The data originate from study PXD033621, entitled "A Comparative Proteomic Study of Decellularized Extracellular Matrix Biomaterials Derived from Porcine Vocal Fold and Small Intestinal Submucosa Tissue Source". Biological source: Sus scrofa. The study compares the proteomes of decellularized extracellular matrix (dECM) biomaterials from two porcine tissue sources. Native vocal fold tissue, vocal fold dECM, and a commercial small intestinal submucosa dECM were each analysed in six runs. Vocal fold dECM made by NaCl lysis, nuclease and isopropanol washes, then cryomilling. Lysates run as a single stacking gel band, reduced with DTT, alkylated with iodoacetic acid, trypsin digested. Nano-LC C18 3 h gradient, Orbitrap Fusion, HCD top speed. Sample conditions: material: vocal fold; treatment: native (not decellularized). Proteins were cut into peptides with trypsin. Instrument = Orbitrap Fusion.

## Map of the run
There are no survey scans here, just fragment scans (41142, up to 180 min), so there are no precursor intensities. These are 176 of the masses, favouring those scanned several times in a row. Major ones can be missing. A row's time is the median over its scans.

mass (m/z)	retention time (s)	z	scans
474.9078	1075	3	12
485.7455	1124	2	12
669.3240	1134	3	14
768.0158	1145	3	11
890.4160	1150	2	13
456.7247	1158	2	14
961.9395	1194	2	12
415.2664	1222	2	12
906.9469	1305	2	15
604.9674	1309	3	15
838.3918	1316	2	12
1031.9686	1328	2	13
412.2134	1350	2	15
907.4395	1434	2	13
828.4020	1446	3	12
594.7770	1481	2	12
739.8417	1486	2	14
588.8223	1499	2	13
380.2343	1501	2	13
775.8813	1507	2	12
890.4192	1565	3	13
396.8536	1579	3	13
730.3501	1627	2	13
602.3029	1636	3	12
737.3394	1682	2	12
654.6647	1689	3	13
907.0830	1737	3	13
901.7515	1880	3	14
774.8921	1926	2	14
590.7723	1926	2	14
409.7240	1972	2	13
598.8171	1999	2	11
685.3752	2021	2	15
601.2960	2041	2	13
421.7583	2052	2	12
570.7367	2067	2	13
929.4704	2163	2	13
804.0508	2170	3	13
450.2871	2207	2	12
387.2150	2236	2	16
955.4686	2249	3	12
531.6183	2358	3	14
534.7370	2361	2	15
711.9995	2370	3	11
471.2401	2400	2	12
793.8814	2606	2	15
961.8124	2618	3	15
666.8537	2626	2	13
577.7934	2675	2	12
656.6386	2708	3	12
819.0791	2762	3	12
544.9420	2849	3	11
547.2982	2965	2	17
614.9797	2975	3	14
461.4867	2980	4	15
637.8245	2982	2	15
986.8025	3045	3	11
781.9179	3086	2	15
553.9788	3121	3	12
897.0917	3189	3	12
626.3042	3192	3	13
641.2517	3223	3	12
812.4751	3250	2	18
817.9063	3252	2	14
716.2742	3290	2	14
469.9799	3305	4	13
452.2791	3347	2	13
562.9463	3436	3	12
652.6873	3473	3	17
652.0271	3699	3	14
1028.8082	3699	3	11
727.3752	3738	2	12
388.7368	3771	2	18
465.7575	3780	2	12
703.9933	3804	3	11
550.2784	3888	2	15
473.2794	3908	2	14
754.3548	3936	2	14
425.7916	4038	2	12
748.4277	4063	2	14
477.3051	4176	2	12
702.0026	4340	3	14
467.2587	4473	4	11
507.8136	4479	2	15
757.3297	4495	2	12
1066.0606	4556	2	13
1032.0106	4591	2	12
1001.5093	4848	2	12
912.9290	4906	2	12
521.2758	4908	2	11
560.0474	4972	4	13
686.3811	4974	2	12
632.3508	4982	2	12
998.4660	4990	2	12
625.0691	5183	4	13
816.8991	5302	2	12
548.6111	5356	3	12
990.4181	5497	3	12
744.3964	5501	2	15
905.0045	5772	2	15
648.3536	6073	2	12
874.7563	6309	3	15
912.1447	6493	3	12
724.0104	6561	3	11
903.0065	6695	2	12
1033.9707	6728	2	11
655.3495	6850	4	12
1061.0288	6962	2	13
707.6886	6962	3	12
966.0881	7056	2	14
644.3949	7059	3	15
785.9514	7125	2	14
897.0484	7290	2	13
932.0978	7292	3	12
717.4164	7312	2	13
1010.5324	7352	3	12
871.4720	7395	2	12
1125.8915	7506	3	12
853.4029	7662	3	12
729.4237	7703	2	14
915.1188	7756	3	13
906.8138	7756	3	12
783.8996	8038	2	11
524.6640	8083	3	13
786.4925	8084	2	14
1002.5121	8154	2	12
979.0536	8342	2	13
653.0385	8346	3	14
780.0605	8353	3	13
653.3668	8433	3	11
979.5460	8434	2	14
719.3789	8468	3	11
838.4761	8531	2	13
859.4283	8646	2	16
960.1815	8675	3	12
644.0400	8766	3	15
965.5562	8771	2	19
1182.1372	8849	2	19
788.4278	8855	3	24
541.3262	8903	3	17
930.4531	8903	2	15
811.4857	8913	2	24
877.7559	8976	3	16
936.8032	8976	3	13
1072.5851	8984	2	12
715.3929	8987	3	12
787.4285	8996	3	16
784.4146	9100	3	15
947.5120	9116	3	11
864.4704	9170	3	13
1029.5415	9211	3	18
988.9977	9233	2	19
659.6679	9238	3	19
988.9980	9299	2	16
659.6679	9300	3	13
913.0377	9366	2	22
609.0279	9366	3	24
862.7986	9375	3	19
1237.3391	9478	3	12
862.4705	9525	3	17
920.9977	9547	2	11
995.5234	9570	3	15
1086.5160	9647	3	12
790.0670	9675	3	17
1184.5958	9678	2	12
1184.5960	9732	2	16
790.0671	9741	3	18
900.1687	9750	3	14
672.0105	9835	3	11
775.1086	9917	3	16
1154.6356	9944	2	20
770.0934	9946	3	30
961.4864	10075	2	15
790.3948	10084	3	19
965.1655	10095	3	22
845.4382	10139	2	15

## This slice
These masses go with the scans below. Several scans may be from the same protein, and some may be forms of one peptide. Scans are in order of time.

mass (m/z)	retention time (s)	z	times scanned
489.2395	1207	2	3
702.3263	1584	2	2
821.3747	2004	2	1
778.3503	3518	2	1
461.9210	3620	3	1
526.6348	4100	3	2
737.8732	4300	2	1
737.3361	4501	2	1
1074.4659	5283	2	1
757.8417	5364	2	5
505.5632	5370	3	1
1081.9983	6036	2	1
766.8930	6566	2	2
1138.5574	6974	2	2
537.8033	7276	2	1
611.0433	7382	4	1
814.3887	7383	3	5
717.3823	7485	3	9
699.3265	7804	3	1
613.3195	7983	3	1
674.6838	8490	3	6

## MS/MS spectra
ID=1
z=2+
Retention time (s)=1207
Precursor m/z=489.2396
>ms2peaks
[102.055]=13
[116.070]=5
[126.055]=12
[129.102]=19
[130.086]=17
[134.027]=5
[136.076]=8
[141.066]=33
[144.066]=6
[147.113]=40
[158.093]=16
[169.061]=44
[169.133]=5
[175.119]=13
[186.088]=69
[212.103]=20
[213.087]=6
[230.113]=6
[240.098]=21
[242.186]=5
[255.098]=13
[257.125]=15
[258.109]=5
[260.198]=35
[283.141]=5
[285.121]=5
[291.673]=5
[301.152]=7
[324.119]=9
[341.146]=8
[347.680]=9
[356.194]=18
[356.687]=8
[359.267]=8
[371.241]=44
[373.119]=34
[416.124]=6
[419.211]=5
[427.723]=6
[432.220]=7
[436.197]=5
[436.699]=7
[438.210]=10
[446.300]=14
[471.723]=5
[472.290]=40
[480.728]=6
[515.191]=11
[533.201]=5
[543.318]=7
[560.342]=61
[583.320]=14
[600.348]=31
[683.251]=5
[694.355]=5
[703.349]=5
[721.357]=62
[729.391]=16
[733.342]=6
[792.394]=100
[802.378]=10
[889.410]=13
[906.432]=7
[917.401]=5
Fragment assignments: 147.11 y1 +K | 260.20 y2 +I | 359.27 y3 +V | 446.30 y4 +S | 560.34 y5 +N | 721.36 y6 +C(cm) | 792.39 y7 +A | 906.43 y8 +N | 186.09 b2 +AN | 257.13 b3 +A | 129.10 y1-H2O | 130.09 y1-NH3 | 242.19 y2-H2O | 543.32 y5-NH3 | 703.35 y6-H2O | 889.41 y8-NH3 | 169.06 b2-NH3 | 240.10 b3-NH3 | 158.09 a2 | 480.73 p-NH3(2+) | 283.14 NSV-H2O internal | 301.15 NSV internal
Potential peptides:
1. ANAC(cm)NSVIK, 99%
Source protein: Sarcoplasmic/endoplasmic reticulum calcium ATPase 2 (ATP2A2, P11607)

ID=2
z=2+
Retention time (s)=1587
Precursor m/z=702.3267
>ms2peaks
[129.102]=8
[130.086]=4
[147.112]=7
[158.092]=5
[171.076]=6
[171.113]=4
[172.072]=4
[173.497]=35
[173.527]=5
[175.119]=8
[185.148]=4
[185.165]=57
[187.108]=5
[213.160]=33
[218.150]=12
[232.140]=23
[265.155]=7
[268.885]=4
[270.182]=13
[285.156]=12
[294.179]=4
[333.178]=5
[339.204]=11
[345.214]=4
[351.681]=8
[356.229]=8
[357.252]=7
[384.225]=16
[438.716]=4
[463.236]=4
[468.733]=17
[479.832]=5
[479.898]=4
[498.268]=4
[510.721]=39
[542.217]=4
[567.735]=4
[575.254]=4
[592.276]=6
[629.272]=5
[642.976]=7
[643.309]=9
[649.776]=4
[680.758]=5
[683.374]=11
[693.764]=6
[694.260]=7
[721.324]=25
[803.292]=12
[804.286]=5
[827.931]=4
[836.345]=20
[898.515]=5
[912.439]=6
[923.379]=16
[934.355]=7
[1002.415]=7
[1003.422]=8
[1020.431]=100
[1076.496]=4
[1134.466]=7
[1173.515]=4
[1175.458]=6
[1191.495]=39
Fragment assignments: 147.11 y1 +K | 218.15 y2 +A | 463.24 y4 +MN | 592.28 y5 +E | 721.32 y6 +E | 836.35 y7 +N(deam) | 923.38 y8 +S | 1020.43 y9 +P | 510.72 y9(2+) | 1134.47 y10 +N | 567.74 y10(2+) | 1191.50 y11 +G | 213.16 b2 +VL | 270.18 b3 +G | 384.23 b4 +N | 129.10 y1-H2O | 130.09 y1-NH3 | 575.25 y5-NH3 | 1002.42 y9-H2O | 185.17 a2 | 356.23 a4 | 171.11 LG internal | 172.07 GN internal | 285.16 LGN internal | 1003.42 y9-H2O M+1
Potential peptides:
1. VLGNPSN(deam)EEMNAK, 98%
Source protein: Myosin light chain 1/3, skeletal muscle isoform (A0A8D0QDI6)

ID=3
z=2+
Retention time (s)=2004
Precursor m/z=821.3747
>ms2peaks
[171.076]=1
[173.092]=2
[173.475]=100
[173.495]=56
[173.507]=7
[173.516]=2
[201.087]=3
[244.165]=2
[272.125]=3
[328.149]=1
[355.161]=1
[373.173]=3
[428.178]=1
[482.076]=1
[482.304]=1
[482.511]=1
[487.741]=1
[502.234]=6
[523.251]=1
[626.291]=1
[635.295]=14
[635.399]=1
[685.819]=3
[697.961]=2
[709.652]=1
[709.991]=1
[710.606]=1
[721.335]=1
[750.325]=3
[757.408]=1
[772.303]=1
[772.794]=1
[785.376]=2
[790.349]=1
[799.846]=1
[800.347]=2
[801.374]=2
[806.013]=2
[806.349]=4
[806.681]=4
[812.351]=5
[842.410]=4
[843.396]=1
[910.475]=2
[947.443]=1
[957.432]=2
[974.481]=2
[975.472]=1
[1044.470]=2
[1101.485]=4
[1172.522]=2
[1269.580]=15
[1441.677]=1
Fragment assignments: 244.17 y2 +PK | 502.23 y4 +PC(cm) | 842.41 y8 | 957.43 y9 +D | 1044.47 y10 +S | 1101.49 y11 +G | 1172.52 y12 +A | 1269.58 y13 +P | 635.30 y13(2+) | 685.82 y14(2+) +T | 1441.68 y15 +A | 721.34 y15(2+) | 201.09 b2 +AE | 272.13 b3 +A | 373.17 b4 +T | 800.35 b9 | 626.29 y13-H2O(2+) | 355.16 b4-H2O | 523.25 b6-H2O | 173.09 a2 | 428.18 PAGSD internal
Potential peptides:
1. AEATPAGSDGPSVPC(cm)PK, 99%
Source protein: Procollagen C-endopeptidase enhancer 1 (A0A8D1G8D9)

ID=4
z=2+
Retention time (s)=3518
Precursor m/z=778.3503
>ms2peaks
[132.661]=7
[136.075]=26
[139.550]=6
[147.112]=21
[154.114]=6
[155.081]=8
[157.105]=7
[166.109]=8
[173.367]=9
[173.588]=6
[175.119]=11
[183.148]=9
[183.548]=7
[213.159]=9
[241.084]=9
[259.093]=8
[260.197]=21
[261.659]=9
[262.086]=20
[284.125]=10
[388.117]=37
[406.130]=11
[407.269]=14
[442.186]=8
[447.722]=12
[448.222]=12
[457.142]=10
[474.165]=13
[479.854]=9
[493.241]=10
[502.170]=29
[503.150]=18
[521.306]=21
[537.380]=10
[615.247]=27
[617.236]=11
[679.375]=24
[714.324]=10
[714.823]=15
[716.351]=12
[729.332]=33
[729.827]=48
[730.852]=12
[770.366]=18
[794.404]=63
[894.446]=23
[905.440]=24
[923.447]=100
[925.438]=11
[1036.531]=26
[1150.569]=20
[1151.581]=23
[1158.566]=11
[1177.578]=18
Fragment assignments: 147.11 y1 +K | 260.20 y2 +I | 407.27 y3 +F | 521.31 y4 +N | 679.38 y6 +SA | 794.40 y7 +D | 923.45 y8 +E | 1036.53 y9 +L | 1150.57 y10 +N | 259.09 b2 +EE | 406.13 b3 +M(ox) | 905.44 y8-H2O | 241.08 b2-H2O | 388.12 b3-H2O | 503.15 b4-NH3 | 615.25 b5-H2O | 262.09 M(ox)N internal | 1151.58 y10 M+1
Potential peptides:
1. EEM(ox)NLEDSANFIK, 99%
Source protein: Sarcoplasmic/endoplasmic reticulum calcium ATPase 2 (ATP2A2, P11607)

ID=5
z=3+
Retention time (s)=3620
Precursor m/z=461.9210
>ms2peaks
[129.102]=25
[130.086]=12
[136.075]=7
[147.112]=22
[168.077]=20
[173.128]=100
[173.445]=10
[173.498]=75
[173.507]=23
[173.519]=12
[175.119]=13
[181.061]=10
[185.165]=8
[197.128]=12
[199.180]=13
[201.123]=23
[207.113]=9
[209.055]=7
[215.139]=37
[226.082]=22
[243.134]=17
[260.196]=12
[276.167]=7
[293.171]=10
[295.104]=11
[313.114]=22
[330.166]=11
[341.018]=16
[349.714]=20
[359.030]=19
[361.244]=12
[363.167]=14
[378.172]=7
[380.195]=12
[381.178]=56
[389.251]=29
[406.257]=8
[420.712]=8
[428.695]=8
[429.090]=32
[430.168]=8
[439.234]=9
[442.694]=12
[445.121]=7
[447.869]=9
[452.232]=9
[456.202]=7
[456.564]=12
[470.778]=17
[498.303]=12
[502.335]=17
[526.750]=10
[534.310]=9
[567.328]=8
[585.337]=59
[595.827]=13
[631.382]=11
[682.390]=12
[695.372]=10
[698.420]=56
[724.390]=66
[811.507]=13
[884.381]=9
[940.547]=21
Fragment assignments: 147.11 y1 +K | 260.20 y2 +I | 361.24 y3 +T | 498.30 y4 +H | 585.34 y5 +S | 293.17 y5(2+) | 698.42 y6 +L | 349.71 y6(2+) | 811.51 y7 +I | 406.26 y7(2+) | 940.55 y8 +E | 470.78 y8(2+) | 129.10 y1-H2O | 130.09 y1-NH3 | 567.33 y5-H2O | 226.08 b2-H2O | 313.11 b3-H2O | 330.17 SIE internal
Potential peptides:
1. ENSIEILSHTIK, 99%
Source protein: CXXC motif containing zinc binding protein (A0A480U678)

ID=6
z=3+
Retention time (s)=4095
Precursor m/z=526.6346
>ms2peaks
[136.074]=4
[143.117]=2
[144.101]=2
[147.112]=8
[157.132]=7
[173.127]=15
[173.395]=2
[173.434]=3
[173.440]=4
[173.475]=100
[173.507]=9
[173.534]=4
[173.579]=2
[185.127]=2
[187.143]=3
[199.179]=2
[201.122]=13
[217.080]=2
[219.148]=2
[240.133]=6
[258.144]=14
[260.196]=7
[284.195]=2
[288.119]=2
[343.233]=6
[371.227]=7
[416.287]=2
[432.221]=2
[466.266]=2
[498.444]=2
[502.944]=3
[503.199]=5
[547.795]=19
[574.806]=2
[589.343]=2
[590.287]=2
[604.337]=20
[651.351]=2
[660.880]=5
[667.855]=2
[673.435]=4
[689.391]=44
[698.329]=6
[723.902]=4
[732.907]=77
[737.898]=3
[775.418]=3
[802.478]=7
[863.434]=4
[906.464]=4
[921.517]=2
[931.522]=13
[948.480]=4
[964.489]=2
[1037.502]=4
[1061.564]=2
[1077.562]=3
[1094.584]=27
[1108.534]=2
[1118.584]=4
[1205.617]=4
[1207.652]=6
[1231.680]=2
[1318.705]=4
Fragment assignments: 147.11 y1 +K | 260.20 y2 +L | 416.29 y4 +GV | 673.44 y6 +TR | 802.48 y7 +E | 931.52 y8 +E | 466.27 y8(2+) | 1094.58 y9 +Y | 547.80 y9(2+) | 604.34 y10(2+) +I | 660.88 y11(2+) +L | 689.39 y12(2+) +G | 732.91 y13(2+) +S | 201.12 b2 +IS | 258.14 b3 +G | 371.23 b4 +L | 1318.71 b12 | 1077.56 y9-NH3 | 723.90 y13-H2O(2+) | 240.13 b3-H2O | 173.13 a2 | 343.23 a4 | 284.20 GLI internal | 136.07 immonium Y
Potential peptides:
1. ISGLIYEETRGVLK, 99%
Source protein: Histone H4 (P62802)

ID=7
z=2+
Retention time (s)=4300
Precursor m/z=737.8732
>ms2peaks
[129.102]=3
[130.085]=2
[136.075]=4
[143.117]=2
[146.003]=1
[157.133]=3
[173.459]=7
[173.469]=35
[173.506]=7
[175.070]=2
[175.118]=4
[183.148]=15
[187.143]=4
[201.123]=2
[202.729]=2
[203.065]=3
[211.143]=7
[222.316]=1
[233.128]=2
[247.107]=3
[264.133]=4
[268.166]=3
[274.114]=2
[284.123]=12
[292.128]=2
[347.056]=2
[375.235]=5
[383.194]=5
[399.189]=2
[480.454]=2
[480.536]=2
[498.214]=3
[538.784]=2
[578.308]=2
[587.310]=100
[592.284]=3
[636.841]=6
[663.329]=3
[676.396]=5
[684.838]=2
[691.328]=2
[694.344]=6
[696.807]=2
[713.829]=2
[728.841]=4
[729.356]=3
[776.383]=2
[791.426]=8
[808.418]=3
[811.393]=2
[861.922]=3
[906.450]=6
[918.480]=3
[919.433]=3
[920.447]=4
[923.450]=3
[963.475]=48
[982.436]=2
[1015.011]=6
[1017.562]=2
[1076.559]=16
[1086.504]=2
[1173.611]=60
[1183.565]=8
Fragment assignments: 175.12 y1 +R | 375.24 y3 +SL | 676.40 y6 +STL | 791.43 y7 +D | 906.45 y8 +D | 963.48 y9 +G | 1076.56 y10 +L | 538.78 y10(2+) | 1173.61 y11 +P | 587.31 y11(2+) | 636.84 y12(2+) +V | 203.07 b2 +DS | 399.19 b4 +VP | 578.31 y11-H2O(2+) | 284.12 b3-H2O | 175.07 a2 | 729.36 p-NH3(2+) | 183.15 PL-CO internal | 201.12 LS internal | 211.14 PL internal | 268.17 PLG internal | 383.19 PLGD internal
Potential peptides:
1. DSVPLGDDSTLSLR, 99%
Source protein: Basal cell adhesion molecule (BCAM, I3L9I6)

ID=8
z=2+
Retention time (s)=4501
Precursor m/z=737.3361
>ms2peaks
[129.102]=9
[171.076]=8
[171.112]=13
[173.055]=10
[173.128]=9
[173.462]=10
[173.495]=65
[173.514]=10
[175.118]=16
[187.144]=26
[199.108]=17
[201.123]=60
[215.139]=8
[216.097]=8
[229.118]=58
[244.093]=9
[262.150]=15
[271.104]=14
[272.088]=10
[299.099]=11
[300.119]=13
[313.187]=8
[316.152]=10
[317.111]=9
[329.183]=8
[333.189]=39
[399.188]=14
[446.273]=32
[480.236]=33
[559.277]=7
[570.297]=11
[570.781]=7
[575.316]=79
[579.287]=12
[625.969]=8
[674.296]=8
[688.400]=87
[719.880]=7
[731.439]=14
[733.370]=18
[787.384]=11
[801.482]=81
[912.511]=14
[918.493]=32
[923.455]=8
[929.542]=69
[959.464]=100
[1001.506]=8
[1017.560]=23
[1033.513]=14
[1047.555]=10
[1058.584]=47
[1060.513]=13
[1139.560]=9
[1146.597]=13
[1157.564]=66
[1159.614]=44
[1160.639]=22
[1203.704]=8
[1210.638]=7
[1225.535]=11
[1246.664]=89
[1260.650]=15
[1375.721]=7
Fragment assignments: 175.12 y1 +R | 570.30 y4 +TFF | 733.37 y5 +Y | 959.46 y7 +PE | 480.24 y7(2+) | 1060.51 y8 +T | 1157.56 y9 +P | 579.29 y9(2+) | 173.06 b2 +GD | 317.11 b4 +GS | 1139.56 y9-H2O | 570.78 y9-NH3(2+) | 299.10 b4-H2O
Potential peptides:
1. GDGSPTPEYTFFR, 99%
Source protein: Basal cell adhesion molecule (BCAM, I3L9I6)
Likely also present: VESTEQLIEIASR (2+), giving 229.12 b2 | 262.15 y2 | 316.15 b3 | 333.19 y3 | 446.27 y4 | 575.32 y5 | 674.30 b6 | 688.40 y6 | 787.38 b7 | 801.48 y7 | 929.54 y8 | 1058.58 y9 | 1246.66 y11

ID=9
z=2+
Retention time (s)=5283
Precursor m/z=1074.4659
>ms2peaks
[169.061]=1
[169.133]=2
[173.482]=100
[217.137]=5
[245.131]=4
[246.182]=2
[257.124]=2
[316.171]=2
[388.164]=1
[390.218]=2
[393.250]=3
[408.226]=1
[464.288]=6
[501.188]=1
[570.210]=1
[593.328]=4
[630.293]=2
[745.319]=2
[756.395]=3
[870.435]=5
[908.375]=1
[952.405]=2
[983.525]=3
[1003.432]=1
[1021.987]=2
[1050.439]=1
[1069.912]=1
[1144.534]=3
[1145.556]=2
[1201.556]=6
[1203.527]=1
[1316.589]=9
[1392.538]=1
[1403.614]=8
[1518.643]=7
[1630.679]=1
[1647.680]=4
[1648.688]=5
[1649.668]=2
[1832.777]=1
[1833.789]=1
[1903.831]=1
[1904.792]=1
Fragment assignments: 246.18 y2 +VK | 393.25 y3 +F | 464.29 y4 +A | 593.33 y5 +E | 756.40 y6 +Y | 870.44 y7 +N | 983.53 y8 +I | 1144.53 y9 +C(cm) | 1201.56 y10 +G | 1316.59 y11 +N(deam) | 1403.61 y12 +S | 1518.64 y13 +D | 1647.68 y14 +E | 1832.78 y16 +GQ | 952.41 y17(2+) +A | 245.13 b2 +LM | 316.17 b3 +A | 630.29 b6 +GQE | 745.32 b7 +D | 1392.54 b13 | 908.38 y16-NH3(2+) | 217.14 a2 | 257.12 AGQ internal | 388.16 MAGQ internal | 1648.69 y14 M+1 | 1833.79 y16 M+1
Potential peptides:
1. LMAGQEDSN(deam)GC(cm)INYEAFVK, 99%
Source protein: Myosin light chain 1/3, skeletal muscle isoform (A0A8D0QDI6)

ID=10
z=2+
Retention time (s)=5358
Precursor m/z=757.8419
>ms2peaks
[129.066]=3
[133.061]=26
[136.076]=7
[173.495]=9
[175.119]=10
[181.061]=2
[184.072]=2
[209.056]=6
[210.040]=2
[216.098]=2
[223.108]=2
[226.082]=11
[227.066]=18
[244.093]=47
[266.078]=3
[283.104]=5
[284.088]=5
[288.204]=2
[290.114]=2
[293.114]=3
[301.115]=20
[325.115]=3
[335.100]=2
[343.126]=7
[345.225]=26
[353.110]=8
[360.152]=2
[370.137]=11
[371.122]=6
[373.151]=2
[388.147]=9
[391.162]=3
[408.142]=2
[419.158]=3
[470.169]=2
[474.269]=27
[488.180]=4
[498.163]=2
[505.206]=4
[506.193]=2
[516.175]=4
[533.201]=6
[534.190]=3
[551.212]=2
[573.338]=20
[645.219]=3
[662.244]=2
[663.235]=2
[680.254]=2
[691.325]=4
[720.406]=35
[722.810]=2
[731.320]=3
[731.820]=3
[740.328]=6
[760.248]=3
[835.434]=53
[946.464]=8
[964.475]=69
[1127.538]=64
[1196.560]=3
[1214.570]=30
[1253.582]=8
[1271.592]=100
Fragment assignments: 175.12 y1 +R | 288.20 y2 +L | 345.23 y3 +G | 474.27 y4 +E | 573.34 y5 +V | 720.41 y6 +F | 835.43 y7 +D | 964.48 y8 +E | 1127.54 y9 +Y | 1214.57 y10 +S | 1271.59 y11 +G | 244.09 b2 +DQ | 301.12 b3 +G | 388.15 b4 +S | 551.21 b5 +Y | 680.25 b6 +E | 946.46 y8-H2O | 1196.56 y10-H2O | 1253.58 y11-H2O | 691.33 y12-H2O(2+) | 226.08 b2-H2O | 227.07 b2-NH3 | 283.10 b3-H2O | 284.09 b3-NH3 | 370.14 b4-H2O | 371.12 b4-NH3 | 533.20 b5-H2O | 534.19 b5-NH3 | 662.24 b6-H2O | 216.10 a2 | 360.15 a4 | 293.11 YE internal | 408.14 YED internal | 136.08 immonium Y
Potential peptides:
1. DQGSYEDFVEGLR, 99%
Source protein: Myosin light chain 1/3, skeletal muscle isoform (A0A8D0QDI6)

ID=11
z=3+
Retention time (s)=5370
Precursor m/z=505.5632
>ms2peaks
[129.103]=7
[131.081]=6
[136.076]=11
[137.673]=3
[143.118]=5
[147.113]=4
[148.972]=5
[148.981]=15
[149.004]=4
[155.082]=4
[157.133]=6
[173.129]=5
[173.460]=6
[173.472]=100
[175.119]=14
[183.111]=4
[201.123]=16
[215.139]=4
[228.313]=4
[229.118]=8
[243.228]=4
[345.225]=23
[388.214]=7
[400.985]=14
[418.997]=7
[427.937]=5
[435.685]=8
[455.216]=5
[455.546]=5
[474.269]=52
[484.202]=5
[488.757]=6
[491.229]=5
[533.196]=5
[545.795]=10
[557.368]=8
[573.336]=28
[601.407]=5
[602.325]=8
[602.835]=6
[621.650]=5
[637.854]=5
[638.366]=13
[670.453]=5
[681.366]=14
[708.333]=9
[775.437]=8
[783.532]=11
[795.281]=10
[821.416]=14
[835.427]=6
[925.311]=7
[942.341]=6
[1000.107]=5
The same neutral mass as scan 10, in a different charge state and at about the same time. Recurring here: scan 10's y1, y3, y4, y5 and y7.
Fragment assignments: 175.12 y1 +R | 345.23 y3 +GL | 474.27 y4 +E | 573.34 y5 +V | 835.43 y7 +DF | 795.28 b7 | 942.34 b8 +F | 533.20 b5-H2O | 136.08 immonium Y
Potential peptides:
1. DQGSYEDFVEGLR, 99%
Source protein: Myosin light chain 1/3, skeletal muscle isoform (A0A8D0QDI6)

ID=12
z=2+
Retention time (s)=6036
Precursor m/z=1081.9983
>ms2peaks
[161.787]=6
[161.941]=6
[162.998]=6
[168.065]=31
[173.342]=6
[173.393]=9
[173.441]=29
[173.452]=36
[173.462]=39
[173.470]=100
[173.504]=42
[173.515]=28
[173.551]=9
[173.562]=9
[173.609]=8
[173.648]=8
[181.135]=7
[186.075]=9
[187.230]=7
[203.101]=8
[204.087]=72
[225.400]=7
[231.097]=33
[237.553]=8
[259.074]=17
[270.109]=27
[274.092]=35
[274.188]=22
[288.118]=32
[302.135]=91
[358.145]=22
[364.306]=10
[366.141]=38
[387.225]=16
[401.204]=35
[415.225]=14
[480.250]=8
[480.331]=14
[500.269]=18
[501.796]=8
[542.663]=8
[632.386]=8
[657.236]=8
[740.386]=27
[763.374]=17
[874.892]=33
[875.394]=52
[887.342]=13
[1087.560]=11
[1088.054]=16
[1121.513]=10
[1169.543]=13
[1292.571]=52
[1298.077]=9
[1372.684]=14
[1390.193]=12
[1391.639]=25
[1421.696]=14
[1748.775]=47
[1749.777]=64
Fragment assignments: 274.19 y2 +VR | 763.37 y6 | 1292.57 y11 | 1391.64 y12 +V | 1748.78 y15 +PC(cm)V | 874.89 y15(2+) | 231.10 b2 +TE | 302.14 b3 +A | 203.10 a2 | 358.15 PC(cm)V internal | 875.39 y15(2+) M+1 | 1749.78 y15 M+1
Potential peptides:
1. TEAIPC(cm)VVGDEEVWTSDVR, 90%
Source protein: Multifunctional fusion protein (A0A8D0W9Q0)

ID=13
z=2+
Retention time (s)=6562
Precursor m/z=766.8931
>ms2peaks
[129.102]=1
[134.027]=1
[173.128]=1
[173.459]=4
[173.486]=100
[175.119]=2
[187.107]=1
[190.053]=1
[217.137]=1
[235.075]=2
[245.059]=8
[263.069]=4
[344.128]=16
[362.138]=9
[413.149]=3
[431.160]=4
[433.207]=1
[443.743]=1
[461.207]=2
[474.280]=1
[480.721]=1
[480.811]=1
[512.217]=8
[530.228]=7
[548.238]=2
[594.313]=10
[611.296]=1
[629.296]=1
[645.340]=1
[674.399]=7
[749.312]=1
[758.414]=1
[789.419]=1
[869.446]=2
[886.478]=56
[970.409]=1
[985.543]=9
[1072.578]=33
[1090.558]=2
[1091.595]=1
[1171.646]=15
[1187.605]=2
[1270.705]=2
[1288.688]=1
Fragment assignments: 175.12 y1 +R | 474.28 y3 +LW | 674.40 y5 +SL | 789.42 y6 +D | 886.48 y7 +P | 443.74 y7(2+) | 985.54 y8 +V | 1072.58 y9 +S | 1171.65 y10 +V | 1270.71 y11 +V | 263.07 b2 +C(cm)T | 362.14 b3 +V | 461.21 b4 +V | 548.24 b5 +S | 869.45 y7-NH3 | 245.06 b2-H2O | 344.13 b3-H2O | 530.23 b5-H2O | 629.30 b6-H2O | 134.03 a1 | 235.08 a2 | 187.11 VS internal
Potential peptides:
1. C(cm)TVVSVPDSLLWR, 99%
Source protein: Potassium channel tetramerization domain containing 12 (KCTD12, A0A8W4FMQ4)

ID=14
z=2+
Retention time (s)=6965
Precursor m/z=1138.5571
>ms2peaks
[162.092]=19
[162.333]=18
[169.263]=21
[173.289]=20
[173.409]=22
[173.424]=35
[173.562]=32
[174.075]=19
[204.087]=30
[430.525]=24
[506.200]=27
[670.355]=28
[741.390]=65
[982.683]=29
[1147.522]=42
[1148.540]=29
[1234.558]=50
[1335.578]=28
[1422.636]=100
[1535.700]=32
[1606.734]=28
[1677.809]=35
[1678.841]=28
Fragment assignments: 1147.52 y11 | 1234.56 y12 +S | 1422.64 y14 +ST | 1535.70 y15 +I | 1677.81 y17 +AA | 670.36 b6 | 741.39 b7 +A
Potential peptides:
1. GLEWLAAISTSGGSTYYADSVK, 90%
Source protein: Ig-like domain-containing protein (A0A4X1T8V1)

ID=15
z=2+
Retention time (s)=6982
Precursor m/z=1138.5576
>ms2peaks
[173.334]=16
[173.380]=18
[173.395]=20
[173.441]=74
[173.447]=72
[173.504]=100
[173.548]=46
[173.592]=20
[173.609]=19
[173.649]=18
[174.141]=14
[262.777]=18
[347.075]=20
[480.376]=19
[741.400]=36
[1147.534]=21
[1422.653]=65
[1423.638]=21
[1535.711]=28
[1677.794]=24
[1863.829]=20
Same precursor as scan 14 and at about the same time. Shared peaks include that scan's b7, y11, y14, y15 and y17.
Fragment assignments: 1147.53 y11 | 1422.65 y14 +STS | 1535.71 y15 +I | 1677.79 y17 +AA | 741.40 b7
Potential peptides:
1. GLEWLAAISTSGGSTYYADSVK, 60%
Source protein: Ig-like domain-containing protein (A0A4X1T8V1), if the peptide is right

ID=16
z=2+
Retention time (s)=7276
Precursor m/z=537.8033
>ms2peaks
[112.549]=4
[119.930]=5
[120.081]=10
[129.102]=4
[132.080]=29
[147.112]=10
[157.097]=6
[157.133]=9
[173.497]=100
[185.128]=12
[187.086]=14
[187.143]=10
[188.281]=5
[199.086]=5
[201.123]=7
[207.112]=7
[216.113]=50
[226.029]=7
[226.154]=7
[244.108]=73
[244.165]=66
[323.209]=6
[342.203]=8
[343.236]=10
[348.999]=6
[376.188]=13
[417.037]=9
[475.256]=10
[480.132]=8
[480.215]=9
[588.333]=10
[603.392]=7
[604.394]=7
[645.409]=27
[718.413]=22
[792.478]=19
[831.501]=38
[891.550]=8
Fragment assignments: 147.11 y1 +K | 244.17 y2 +P | 343.24 y3 +V | 603.39 y5 +LF | 718.41 y6 +D | 831.50 y7 +I | 244.11 b2 +GW | 129.10 y1-H2O | 226.15 y2-H2O | 216.11 a2 | 342.20 IDL internal | 376.19 DLF internal | 475.26 DLFV internal | 120.08 immonium F
Potential peptides:
1. GWIDLFVPK, 99%
Source protein: Thyroxine-binding globulin (SERPINA7, Q9TT35)

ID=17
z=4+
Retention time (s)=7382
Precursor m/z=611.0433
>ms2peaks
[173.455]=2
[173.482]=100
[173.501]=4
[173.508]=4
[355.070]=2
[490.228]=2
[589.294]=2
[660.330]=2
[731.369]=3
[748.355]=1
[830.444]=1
Fragment assignments: 490.23 y4 | 589.29 y5 +V | 660.33 y6 +A | 731.37 y7 +A | 830.44 y8 +V | 748.36 b7
Potential peptides:
1. TASEM(ox)VLADDNFSTIVAAVEEGR, 90%
Source protein: Sarcoplasmic/endoplasmic reticulum calcium ATPase 2 (ATP2A2, P11607)

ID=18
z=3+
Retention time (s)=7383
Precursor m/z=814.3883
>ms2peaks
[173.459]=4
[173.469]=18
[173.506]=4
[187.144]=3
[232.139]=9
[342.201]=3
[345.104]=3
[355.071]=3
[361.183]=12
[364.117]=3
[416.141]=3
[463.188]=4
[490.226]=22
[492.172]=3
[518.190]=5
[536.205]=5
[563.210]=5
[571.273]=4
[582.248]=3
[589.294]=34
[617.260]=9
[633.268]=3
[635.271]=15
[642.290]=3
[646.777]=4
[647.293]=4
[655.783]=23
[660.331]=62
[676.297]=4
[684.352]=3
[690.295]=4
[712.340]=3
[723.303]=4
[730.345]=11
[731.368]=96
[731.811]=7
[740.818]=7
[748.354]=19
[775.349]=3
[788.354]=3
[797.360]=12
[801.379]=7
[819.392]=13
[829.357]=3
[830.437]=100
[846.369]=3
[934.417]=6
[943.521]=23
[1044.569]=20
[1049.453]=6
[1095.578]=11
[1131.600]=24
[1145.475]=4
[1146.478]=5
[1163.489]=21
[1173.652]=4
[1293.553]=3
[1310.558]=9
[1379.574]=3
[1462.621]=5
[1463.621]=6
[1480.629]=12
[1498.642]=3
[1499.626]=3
The same neutral mass as scan 17, in a different charge state and at about the same time. The peaks in common include that scan's b7, y4, y5, y6, y7 and y8.
Fragment assignments: 232.14 y2 +GR | 361.18 y3 +E | 490.23 y4 +E | 589.29 y5 +V | 660.33 y6 +A | 731.37 y7 +A | 830.44 y8 +V | 943.52 y9 +I | 1044.57 y10 +T | 1131.60 y11 +S | 536.21 b5 | 635.27 b6 +V | 748.35 b7 +L | 819.39 b8 +A | 934.42 b9 +D | 1049.45 b10 +D | 1163.49 b11 +N | 1310.56 b12 +F | 1498.64 b14 +ST | 518.19 b5-H2O | 571.27 b6-CH4SO | 617.26 b6-H2O | 684.35 b7-CH4SO | 730.35 b7-H2O | 801.38 b8-H2O | 1145.48 b11-H2O | 1379.57 b13-H2O | 1480.63 b14-H2O | 345.10 DDN internal | 364.12 SEM(ox) internal | 416.14 ADDN internal | 463.19 SEM(ox)V internal | 492.17 DDNF internal | 1146.48 b11-H2O M+1
Potential peptides:
1. TASEM(ox)VLADDNFSTIVAAVEEGR, 99%
Source protein: Sarcoplasmic/endoplasmic reticulum calcium ATPase 2 (ATP2A2, P11607)

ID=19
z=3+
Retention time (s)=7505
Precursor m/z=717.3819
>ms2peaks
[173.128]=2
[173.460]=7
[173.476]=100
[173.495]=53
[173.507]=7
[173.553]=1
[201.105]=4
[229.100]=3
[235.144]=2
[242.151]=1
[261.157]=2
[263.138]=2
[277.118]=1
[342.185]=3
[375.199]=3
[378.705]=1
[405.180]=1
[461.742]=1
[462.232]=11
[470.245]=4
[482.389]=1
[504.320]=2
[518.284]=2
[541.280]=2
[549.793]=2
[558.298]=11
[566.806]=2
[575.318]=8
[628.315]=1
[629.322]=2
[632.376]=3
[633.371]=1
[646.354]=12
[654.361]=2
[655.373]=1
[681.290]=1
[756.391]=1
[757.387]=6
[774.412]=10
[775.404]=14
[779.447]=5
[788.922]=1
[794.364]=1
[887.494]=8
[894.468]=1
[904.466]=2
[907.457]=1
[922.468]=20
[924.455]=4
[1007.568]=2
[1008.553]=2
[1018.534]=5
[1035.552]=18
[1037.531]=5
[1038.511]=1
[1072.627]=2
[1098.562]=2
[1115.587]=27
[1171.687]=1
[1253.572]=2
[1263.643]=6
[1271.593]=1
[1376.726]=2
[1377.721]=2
Fragment assignments: 261.16 y2 +NK | 375.20 y3 +N | 462.23 y4 +S | 575.32 y5 +I | 646.35 y6 +A | 774.41 y7 +Q | 887.49 y8 +L | 1018.53 y9 +M | 1115.59 y10 +P | 558.30 y10(2+) | 775.40 b6 | 922.47 b7 +F | 461.74 b7(2+) | 1035.55 b8 +L | 518.28 b8(2+) | 566.81 b9(2+) +P | 1263.64 b10 +M | 1376.73 b11 +L | 378.71 y7-H2O(2+) | 1098.56 y10-NH3 | 757.39 b6-H2O | 904.47 b7-H2O | 894.47 a7 | 201.11 PM-CO internal | 229.10 PM internal | 242.15 LQ internal | 277.12 EF internal | 342.19 LPM internal | 405.18 FEQ internal | 470.25 PMLQ internal | 541.28 PMLQA internal | 654.36 PMLQAI internal | 1377.72 b11 M+1
Potential peptides:
1. KIEFEQFLPMLQAISNNK, 99%
Source protein: Myosin light chain 1/3, skeletal muscle isoform (A0A8D0QDI6)

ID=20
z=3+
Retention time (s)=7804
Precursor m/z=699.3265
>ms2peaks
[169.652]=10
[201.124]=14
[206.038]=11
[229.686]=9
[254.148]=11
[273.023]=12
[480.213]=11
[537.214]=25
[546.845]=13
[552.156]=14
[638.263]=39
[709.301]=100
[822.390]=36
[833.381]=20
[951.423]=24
Fragment assignments: 537.21 y4 | 638.26 y5 +T | 709.30 y6 +A | 822.39 y7 +I | 951.42 y8 +E | 833.38 b8 | 201.12 LS internal
Potential peptides:
1. GTLSVMEDIAQEIATC(cm)NSR, 90%
Source protein: Basal cell adhesion molecule (BCAM, I3L9I6)

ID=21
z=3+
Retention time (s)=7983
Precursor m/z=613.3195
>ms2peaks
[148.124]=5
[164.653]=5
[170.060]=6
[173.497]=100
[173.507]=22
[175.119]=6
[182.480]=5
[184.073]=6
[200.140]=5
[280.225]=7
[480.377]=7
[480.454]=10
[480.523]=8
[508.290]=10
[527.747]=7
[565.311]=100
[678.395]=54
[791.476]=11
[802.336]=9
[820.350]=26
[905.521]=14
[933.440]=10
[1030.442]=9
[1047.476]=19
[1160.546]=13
Fragment assignments: 175.12 y1 +R | 508.29 y4 +FVS | 565.31 y5 +G | 678.40 y6 +I | 791.48 y7 +L | 905.52 y8 +N | 820.35 b8 | 933.44 b9 +L | 1047.48 b10 +N | 802.34 b8-H2O | 1030.44 b10-NH3
Potential peptides:
1. SPNASSEFLNLIGFVSR, 90%
Source protein: Biliverdin reductase A (BLVRA, A0A4X1UGZ2)

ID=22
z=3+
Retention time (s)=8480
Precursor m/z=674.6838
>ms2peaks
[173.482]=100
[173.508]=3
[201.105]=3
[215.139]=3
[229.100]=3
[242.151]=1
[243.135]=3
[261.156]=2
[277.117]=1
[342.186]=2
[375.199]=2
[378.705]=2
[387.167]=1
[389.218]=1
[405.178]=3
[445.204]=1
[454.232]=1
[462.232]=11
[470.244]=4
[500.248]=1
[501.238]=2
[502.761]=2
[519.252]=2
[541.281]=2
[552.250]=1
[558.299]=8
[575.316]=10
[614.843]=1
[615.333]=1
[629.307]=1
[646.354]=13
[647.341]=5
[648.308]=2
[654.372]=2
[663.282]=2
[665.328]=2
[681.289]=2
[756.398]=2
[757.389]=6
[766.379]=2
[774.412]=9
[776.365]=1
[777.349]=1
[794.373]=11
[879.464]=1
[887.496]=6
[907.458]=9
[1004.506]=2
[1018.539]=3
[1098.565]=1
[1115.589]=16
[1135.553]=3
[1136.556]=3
Compared with scan 19, this peptide measures about 128.09 Da lighter. Shared peaks include scan 19's y4, y5, y6, y7, y8, y9, y10 and y10(2+). Moved by the same mass: scan 19's b7 to 794.37 (b6 here), b8 to 907.46 (b7 here), b10 to 1135.55 (b9 here).
Fragment assignments: 261.16 y2 +NK | 375.20 y3 +N | 462.23 y4 +S | 575.32 y5 +I | 646.35 y6 +A | 774.41 y7 +Q | 887.50 y8 +L | 1018.54 y9 +M | 1115.59 y10 +P | 558.30 y10(2+) | 614.84 y11(2+) +L | 243.14 b2 +IE | 794.37 b6 | 907.46 b7 +L | 1004.51 b8 +P | 1135.55 b9 +M | 445.20 y4-NH3 | 756.40 y7-H2O | 757.39 y7-NH3 | 378.71 y7-H2O(2+) | 1098.57 y10-NH3 | 501.24 b4-H2O | 776.37 b6-H2O | 777.35 b6-NH3 | 215.14 a2 | 766.38 a6 | 879.46 a7 | 201.11 PM-CO internal | 229.10 PM internal | 242.15 LQ internal | 277.12 EF internal | 342.19 LPM internal | 387.17 FEQ-H2O internal | 389.22 QFL internal | 405.18 FEQ internal | 470.24 PMLQ internal | 541.28 PMLQA internal | 552.25 FEQF internal | 1136.56 b9 M+1
Potential peptides:
1. IEFEQFLPMLQAISNNK, 99%
Source protein: Myosin light chain 1/3, skeletal muscle isoform (A0A8D0QDI6)

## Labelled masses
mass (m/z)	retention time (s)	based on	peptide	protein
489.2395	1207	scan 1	ANAC(cm)NSVIK	ATP2A2
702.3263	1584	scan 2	VLGNPSN(deam)EEMNAK	Myosin light chain 1/3, skeletal muscle isoform (A0A8D0QDI6)
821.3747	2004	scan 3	AEATPAGSDGPSVPC(cm)PK	Procollagen C-endopeptidase enhancer 1 (A0A8D1G8D9)
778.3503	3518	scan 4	EEM(ox)NLEDSANFIK	ATP2A2
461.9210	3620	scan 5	ENSIEILSHTIK	CXXC motif containing zinc binding protein (A0A480U678)
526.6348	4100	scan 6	ISGLIYEETRGVLK	Histone H4 (P62802)
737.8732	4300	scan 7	DSVPLGDDSTLSLR	BCAM
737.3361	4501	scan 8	GDGSPTPEYTFFR	BCAM
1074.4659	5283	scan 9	LMAGQEDSN(deam)GC(cm)INYEAFVK	Myosin light chain 1/3, skeletal muscle isoform (A0A8D0QDI6)
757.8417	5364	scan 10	DQGSYEDFVEGLR	Myosin light chain 1/3, skeletal muscle isoform (A0A8D0QDI6)
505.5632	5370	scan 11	DQGSYEDFVEGLR	Myosin light chain 1/3, skeletal muscle isoform (A0A8D0QDI6)
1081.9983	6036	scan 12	TEAIPC(cm)VVGDEEVWTSDVR	Multifunctional fusion protein (A0A8D0W9Q0)
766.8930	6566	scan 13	C(cm)TVVSVPDSLLWR	KCTD12
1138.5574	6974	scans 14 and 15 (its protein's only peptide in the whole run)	GLEWLAAISTSGGSTYYADSVK	Ig-like domain-containing protein (A0A4X1T8V1) (rests on one peptide)
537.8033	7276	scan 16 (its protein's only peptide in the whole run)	GWIDLFVPK	SERPINA7 (rests on one peptide)
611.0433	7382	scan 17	TASEM(ox)VLADDNFSTIVAAVEEGR	ATP2A2
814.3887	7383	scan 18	TASEM(ox)VLADDNFSTIVAAVEEGR	ATP2A2
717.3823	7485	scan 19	KIEFEQFLPMLQAISNNK	Myosin light chain 1/3, skeletal muscle isoform (A0A8D0QDI6)
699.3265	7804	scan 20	GTLSVMEDIAQEIATC(cm)NSR	BCAM
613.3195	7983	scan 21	SPNASSEFLNLIGFVSR	BLVRA
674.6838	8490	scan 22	IEFEQFLPMLQAISNNK	Myosin light chain 1/3, skeletal muscle isoform (A0A8D0QDI6)

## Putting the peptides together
- Scans 1, 4, 17 and 18: 3 peptides of Sarcoplasmic/endoplasmic reticulum calcium ATPase 2 (ATP2A2, P11607). These scans cover residues 468-476, 573-585 and 728-750 of its 1042 residues.
- Scans 2, 9, 10, 11, 19 and 22: 5 peptides of Myosin light chain 1/3, skeletal muscle isoform (A0A8D0QDI6). These scans cover residues 97-140 and 174-192 of its 197 residues.
- Scans 7, 8 and 20: 3 peptides of Basal cell adhesion molecule (BCAM, I3L9I6). These scans cover residues 159-177, 295-307 and 401-414 of its 773 residues.